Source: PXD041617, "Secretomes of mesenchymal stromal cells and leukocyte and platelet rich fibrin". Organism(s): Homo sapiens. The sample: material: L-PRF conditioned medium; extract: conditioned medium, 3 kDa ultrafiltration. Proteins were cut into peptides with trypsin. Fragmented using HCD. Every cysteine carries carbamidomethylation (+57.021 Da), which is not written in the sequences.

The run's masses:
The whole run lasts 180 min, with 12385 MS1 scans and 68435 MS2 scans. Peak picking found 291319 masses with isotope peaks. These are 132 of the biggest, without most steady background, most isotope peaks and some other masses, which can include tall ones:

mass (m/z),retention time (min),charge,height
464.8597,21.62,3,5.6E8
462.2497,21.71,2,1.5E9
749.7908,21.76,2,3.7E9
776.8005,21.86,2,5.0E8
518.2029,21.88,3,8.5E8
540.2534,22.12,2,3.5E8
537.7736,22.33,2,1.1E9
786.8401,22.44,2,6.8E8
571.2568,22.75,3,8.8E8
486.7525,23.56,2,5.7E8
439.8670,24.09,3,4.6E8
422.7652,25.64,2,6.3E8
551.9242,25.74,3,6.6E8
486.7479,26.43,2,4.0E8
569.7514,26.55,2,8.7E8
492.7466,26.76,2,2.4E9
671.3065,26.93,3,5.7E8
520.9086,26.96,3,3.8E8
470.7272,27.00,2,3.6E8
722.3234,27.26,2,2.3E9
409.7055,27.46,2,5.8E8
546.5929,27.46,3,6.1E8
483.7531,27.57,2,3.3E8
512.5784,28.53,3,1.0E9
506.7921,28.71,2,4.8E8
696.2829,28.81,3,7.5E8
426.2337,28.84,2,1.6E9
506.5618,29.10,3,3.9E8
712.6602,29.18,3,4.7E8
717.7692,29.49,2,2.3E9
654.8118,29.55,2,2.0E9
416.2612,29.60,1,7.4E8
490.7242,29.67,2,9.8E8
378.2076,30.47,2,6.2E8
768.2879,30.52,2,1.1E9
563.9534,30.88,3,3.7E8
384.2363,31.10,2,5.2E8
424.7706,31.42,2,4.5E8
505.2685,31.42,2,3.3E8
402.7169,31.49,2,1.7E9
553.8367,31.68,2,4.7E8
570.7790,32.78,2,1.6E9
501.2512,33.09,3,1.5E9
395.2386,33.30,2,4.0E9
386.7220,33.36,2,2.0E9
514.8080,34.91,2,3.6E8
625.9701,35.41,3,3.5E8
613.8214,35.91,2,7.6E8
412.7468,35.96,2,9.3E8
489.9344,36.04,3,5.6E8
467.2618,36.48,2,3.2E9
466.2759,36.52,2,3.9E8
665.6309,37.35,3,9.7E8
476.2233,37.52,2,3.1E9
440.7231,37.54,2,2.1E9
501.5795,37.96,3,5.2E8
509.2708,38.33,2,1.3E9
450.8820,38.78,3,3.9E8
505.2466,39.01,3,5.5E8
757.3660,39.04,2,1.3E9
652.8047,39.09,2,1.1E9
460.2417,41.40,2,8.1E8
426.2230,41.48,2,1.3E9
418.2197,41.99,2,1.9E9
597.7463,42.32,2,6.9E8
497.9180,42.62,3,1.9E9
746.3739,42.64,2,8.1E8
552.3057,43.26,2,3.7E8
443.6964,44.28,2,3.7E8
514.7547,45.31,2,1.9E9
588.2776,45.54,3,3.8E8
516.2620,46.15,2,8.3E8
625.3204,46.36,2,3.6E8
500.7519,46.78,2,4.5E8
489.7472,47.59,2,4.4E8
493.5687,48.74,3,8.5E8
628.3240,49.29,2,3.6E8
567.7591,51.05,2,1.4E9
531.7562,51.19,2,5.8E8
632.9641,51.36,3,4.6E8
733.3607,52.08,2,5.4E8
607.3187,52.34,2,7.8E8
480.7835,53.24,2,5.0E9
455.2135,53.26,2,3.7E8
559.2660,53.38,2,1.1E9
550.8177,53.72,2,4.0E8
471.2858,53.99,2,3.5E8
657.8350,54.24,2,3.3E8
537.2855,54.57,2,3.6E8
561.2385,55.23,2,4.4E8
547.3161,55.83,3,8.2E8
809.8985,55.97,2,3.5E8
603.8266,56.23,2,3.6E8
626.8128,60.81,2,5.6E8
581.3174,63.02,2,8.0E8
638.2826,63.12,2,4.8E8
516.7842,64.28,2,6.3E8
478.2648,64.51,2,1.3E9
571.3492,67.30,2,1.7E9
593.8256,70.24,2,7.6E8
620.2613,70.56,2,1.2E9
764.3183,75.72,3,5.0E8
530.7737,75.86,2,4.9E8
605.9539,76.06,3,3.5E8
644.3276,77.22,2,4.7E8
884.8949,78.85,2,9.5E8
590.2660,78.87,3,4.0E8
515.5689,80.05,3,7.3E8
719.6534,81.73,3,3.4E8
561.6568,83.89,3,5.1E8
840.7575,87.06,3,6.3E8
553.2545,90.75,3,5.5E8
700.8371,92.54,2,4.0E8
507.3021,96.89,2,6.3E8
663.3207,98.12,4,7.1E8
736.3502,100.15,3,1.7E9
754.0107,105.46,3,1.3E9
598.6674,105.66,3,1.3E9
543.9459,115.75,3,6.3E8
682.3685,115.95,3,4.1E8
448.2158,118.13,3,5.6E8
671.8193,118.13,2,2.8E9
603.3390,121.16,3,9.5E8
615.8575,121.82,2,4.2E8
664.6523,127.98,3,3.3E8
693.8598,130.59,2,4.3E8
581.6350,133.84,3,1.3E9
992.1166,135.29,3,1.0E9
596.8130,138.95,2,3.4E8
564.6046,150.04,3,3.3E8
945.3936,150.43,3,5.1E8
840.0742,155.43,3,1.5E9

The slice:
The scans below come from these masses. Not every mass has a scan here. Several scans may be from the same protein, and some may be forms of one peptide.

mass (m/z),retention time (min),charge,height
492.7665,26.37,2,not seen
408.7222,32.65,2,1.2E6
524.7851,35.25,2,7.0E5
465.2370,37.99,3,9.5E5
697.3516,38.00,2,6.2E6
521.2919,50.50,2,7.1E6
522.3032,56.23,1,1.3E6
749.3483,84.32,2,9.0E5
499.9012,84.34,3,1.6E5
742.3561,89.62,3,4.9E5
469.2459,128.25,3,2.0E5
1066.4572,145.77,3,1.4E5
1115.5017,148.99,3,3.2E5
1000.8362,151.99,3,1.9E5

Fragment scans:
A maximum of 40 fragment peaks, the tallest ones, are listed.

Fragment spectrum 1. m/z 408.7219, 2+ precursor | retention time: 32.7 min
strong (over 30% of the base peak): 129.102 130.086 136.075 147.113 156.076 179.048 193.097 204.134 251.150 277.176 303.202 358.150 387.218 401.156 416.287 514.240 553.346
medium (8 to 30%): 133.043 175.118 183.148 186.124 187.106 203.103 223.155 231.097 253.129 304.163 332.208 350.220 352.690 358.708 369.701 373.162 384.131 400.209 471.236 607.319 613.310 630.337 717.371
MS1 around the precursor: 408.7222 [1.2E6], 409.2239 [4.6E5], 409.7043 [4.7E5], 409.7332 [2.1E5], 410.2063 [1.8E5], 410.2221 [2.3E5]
Peaks accounted for: imm. Y at 136.075, y2 at 204.134, y1-H2O at 129.102, b3 at 401.156, y5^2 at 277.176, y5 at 553.346, b4 at 514.240, y4 at 416.287, y1-NH3 at 130.086, y1 at 147.113, y3 at 303.202, HL internal at 251.150, y2-H2O at 186.124, y6^2 at 358.708, precursor-NH3^2 at 400.209, y2-NH3 at 187.106, HL-CO internal at 223.155, HLV internal at 350.220, a3 at 373.162, b5 at 613.310
Suggested sequence: [Carbamyl]-GYHLVGK (0.90)
From: C4b-binding protein beta chain (C4BPB, P20851)

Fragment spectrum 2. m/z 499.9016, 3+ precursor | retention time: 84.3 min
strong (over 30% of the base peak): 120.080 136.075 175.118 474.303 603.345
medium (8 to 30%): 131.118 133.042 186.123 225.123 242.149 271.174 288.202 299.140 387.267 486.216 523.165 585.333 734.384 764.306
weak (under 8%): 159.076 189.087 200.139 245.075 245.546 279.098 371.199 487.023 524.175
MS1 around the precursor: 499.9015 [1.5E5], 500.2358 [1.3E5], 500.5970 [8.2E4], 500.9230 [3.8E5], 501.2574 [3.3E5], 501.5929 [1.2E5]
Peaks accounted for: y4 at 474.303, y5 at 603.345, imm. Y at 136.075, y1 at 175.118, b2 at 242.149, y2 at 288.202, y6 at 734.384, y5-H2O at 585.333, y2-NH3 at 271.174, y3 at 387.267, b4 at 486.216, EDYD internal at 523.165, b6 at 764.306, b2-NH3 at 225.123, DY internal at 279.098, ED internal at 245.075
Suggested sequence: LQEDYDMESVLR (0.99)
From: Serpin B9 (SERPINB9, P50453)

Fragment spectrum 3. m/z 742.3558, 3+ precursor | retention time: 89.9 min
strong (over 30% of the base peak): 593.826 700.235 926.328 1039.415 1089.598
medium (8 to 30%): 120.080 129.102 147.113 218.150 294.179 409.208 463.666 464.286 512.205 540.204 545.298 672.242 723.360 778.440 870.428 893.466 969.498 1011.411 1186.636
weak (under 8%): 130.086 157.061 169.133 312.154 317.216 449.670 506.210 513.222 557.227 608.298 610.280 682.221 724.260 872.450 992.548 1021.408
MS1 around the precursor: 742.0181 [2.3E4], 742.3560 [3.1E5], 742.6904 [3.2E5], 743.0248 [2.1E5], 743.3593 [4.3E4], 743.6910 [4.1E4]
Peaks accounted for: y11^2 at 593.826, b6 at 700.235, b8 at 926.328, b9 at 1039.415, y10 at 1089.598, b5 at 540.204, imm. F at 120.080, y11 at 1186.636, y2 at 218.150, y8 at 893.466, y1 at 147.113, y10^2 at 545.298, y7 at 778.440, b8^2 at 463.666, y4 at 464.286, a6 at 672.242, y1-H2O at 129.102, PPVD internal at 409.208, PPV internal at 294.179, y9 at 992.548, b6-H2O at 682.221, PPVDNS internal at 610.280, y3 at 317.216, y1-NH3 at 130.086, PVD internal at 312.154, b9-H2O at 1021.408
Suggested sequence: SDAEHCPELPPVDNSIFVAK (0.99)
From: C4b-binding protein beta chain (C4BPB, P20851)

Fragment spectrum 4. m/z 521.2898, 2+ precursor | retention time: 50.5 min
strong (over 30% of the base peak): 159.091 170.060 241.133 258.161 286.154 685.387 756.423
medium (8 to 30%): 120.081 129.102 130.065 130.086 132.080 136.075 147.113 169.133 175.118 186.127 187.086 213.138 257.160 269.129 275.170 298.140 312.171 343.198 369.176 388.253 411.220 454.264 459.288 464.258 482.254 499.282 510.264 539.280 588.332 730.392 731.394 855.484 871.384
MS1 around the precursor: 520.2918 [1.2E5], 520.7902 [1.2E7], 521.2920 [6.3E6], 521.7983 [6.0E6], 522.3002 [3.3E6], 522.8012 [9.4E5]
Peaks accounted for: a2 at 258.161, y6 at 685.387, y7 at 756.423, imm. W at 159.091, b2 at 286.154, APE internal at 298.140, y1-H2O at 129.102, y1 at 147.113, y8 at 855.484, y6^2 at 343.198, y2 at 275.170, y4 at 459.288, APEA internal at 369.176, y1-NH3 at 130.086, y2-H2O at 257.160, y3 at 388.253, PEALQ internal at 539.280, y5 at 588.332, PEAL internal at 411.220
Suggested sequence: WVAPEALQK (0.99)
From: Scaffold protein ILK (ILK, Q13418)

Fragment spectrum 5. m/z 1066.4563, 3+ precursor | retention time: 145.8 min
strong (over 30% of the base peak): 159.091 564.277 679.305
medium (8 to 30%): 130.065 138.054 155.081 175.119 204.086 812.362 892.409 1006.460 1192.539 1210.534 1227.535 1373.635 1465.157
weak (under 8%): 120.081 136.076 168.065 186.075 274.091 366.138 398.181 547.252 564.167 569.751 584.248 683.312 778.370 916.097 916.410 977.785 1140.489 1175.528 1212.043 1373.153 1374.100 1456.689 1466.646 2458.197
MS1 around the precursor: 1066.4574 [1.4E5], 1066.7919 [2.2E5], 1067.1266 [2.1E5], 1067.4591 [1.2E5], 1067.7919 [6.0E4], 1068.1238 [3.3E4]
Peaks accounted for: y4 at 564.277, imm. W at 159.091, y5 at 679.305, y8 at 1006.460, y9 at 1192.539, y7 at 892.409, b11 at 1227.535, b7 at 812.362, y1 at 175.119, b11-NH3 at 1210.534, y6 at 778.370, y9-NH3 at 1175.528, b5 at 584.248, b3 at 398.181, y4-NH3 at 547.252, b6 at 683.312, imm. Y at 136.076
Suggested sequence: NPWGEVEWTGAWSDSSSEWNNVDPYER (0.90)
From: Calpain-1 catalytic subunit (CAPN1, P07384)

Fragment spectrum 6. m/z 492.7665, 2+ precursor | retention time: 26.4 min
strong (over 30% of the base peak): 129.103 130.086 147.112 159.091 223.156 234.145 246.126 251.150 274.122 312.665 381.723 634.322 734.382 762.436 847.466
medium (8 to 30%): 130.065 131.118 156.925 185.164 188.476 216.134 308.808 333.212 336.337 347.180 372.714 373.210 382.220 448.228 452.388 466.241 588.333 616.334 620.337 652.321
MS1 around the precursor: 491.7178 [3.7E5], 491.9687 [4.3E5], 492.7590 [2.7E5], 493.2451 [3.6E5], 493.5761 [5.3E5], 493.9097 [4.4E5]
Peaks accounted for: a2 at 223.156, y2 at 234.145, y1-H2O at 129.103, y1 at 147.112, y6 at 734.382, imm. W at 159.091, b2 at 251.150, y1-NH3 at 130.086, y7 at 847.466, b5 at 652.321, b4-H2O at 448.228, y3 at 333.212, y2-H2O at 216.134, b4 at 466.241, y5 at 620.337, b3-H2O at 347.180
Suggested sequence: HINTWVSK (0.99)
From: Serpin B9 (SERPINB9, P50453)

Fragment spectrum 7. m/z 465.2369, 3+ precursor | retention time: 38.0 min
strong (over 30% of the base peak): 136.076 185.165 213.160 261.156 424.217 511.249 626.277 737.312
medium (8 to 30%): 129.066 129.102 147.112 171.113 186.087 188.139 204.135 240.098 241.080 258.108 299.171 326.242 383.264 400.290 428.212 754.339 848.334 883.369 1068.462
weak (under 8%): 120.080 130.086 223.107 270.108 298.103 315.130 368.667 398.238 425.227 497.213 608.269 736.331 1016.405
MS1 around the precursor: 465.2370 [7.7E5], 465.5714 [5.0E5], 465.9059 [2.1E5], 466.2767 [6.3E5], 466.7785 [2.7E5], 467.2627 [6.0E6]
Peaks accounted for: a2 at 185.165, y3 at 261.156, b2 at 213.160, y6 at 626.277, y5 at 511.249, y4 at 424.217, imm. Y at 136.076, y7-NH3 at 737.312, y2 at 204.135, y1-H2O at 129.102, LGQ internal at 299.171, y1 at 147.112, y10 at 1068.462, y7 at 754.339, y8 at 883.369, GQ internal at 186.087, LG internal at 171.113, QE-H2O internal at 240.098, LGQE internal at 428.212, b4 at 383.264, b3 at 326.242, QE internal at 258.108, y6-H2O at 608.269, GQE internal at 315.130, y7-H2O at 736.331, y1-NH3 at 130.086, y9-H2O^2 at 497.213, y7-H2O^2 at 368.667, VLGQ internal at 398.238
Suggested sequence: IVLGQEQDSYGGK (0.99)
From: Serum amyloid P-component (APCS, P02743)

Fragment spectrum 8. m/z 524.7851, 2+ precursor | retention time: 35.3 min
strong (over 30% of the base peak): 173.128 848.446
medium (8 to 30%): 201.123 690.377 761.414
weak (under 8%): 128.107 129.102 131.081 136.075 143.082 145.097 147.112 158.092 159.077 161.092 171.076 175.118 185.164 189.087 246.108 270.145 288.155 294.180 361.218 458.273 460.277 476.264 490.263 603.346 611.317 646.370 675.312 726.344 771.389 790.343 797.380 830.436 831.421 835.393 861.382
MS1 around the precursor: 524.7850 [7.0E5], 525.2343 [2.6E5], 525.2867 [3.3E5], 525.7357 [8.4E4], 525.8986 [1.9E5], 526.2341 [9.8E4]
Peaks accounted for: y8 at 848.446, a2 at 173.128, y6 at 690.377, b2 at 201.123, y7 at 761.414, y5 at 603.346, y1 at 175.118, y4 at 490.263, y8-H2O at 830.436, y3 at 361.218, SA internal at 159.077, b3 at 288.155, SA-CO internal at 131.081, y8-NH3 at 831.421, b3-H2O at 270.145, SAS internal at 246.108, y1-NH3 at 158.092
Suggested sequence: TVSASLESVR (0.99)
From: Alpha-2-macroglobulin (A2M, P01023)

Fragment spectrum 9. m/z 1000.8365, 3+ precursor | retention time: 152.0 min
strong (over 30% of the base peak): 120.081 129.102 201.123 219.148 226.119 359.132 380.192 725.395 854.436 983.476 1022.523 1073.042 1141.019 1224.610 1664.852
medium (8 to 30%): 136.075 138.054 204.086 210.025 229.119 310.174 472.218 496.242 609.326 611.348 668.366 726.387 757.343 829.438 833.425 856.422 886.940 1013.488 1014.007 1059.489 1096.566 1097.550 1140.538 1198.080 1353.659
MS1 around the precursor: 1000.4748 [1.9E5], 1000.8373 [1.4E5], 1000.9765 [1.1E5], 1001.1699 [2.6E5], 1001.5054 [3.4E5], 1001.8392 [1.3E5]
Peaks accounted for: y19^2 at 1022.523, b3 at 359.132, y9 at 983.476, y7 at 725.395, y20^2 at 1073.042, y15 at 1664.852, y8 at 854.436, PGPQ internal at 380.192, PQ internal at 226.119, VT internal at 201.123, y11 at 1224.610, y5 at 611.348, DL internal at 229.119, y10 at 1096.566, y6 at 668.366, y12 at 1353.659, b7 at 757.343, b8 at 856.422, y19-NH3^2 at 1014.007, b4 at 472.218
Suggested sequence: GWDLVDAVTPGPQPTLEQLEEGGPRPLE (0.99)
From: Inverted formin-2 (INF2, Q27J81)

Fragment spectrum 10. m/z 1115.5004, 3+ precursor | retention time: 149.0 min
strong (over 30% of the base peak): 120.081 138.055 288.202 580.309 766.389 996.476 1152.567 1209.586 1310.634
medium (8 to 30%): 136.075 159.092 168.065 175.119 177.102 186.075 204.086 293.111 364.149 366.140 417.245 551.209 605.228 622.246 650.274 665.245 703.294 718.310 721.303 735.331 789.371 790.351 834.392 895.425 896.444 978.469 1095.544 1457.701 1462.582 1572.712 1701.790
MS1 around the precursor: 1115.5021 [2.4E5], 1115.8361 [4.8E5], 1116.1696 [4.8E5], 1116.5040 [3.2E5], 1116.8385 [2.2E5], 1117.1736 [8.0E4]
Peaks accounted for: y7 at 996.476, y10 at 1209.586, y11 at 1310.634, y5 at 766.389, imm. F at 120.081, y9 at 1152.567, y2 at 288.202, y4 at 580.309, y6 at 895.425, y1 at 175.119, y8 at 1095.544, y13 at 1572.712, y3 at 417.245, y12 at 1457.701, b8 at 834.392, b7 at 721.303, y14 at 1701.790, imm. Y at 136.075, YE internal at 293.111, b6 at 650.274, imm. W at 159.092, b7-H2O at 703.294, YEA internal at 364.149
Suggested sequence: VNGSYEALSGGSTSEGFEDFTGGVTEWYELR (0.99)
From: Calpain-1 catalytic subunit (CAPN1, P07384)

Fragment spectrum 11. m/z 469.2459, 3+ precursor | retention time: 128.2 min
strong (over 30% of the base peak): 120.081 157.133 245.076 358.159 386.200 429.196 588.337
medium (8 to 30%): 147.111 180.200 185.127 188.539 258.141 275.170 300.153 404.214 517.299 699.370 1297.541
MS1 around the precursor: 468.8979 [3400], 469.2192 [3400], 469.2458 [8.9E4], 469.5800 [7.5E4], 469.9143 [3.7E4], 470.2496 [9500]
Peaks accounted for: imm. F at 120.081, y3-H2O at 386.200, a2 at 157.133, b4 at 429.196, y5 at 588.337, DE internal at 245.076, LDE internal at 358.159, b3 at 300.153, y4 at 517.299, y2 at 275.170, b2 at 185.127, y3 at 404.214, y2-NH3 at 258.141, y6-H2O at 699.370, y1 at 147.111
Suggested sequence: ALDELFEAIEQK (0.99)
From: Inverted formin-2 (INF2, Q27J81)

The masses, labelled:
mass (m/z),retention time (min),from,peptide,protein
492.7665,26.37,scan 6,HINTWVSK,SERPINB9
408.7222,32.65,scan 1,[Carbamyl]-GYHLVGK,C4BPB
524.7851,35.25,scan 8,TVSASLESVR,A2M
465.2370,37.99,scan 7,IVLGQEQDSYGGK,APCS
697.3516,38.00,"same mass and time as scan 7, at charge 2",IVLGQEQDSYGGK,APCS
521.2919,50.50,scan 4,WVAPEALQK,ILK
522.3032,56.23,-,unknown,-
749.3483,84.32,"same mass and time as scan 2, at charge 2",LQEDYDMESVLR,SERPINB9
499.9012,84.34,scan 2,LQEDYDMESVLR,SERPINB9
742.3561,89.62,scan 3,SDAEHCPELPPVDNSIFVAK,C4BPB
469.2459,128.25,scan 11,ALDELFEAIEQK,INF2
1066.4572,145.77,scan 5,NPWGEVEWTGAWSDSSSEWNNVDPYER,CAPN1
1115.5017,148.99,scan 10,VNGSYEALSGGSTSEGFEDFTGGVTEWYELR,CAPN1
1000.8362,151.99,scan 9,GWDLVDAVTPGPQPTLEQLEEGGPRPLE,INF2

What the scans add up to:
- Scans 1 and 3: 2 peptides of C4b-binding protein beta chain (C4BPB, P20851). These scans cover residues 18-37 and 52-58 of its 252 residues.
- Scans 2 and 6: 2 peptides of Serpin B9 (SERPINB9, P50453). These scans cover residues 131-138 and 274-285 of its 376 residues.
- Scans 5 and 10: 2 peptides of Calpain-1 catalytic subunit (CAPN1, P07384). These scans cover residues 198-228 and 296-322 of its 714 residues.
- Scans 9 and 11: 2 peptides of Inverted formin-2 (INF2, Q27J81). These scans cover residues 878-889 and 1046-1073 of its 1249 residues.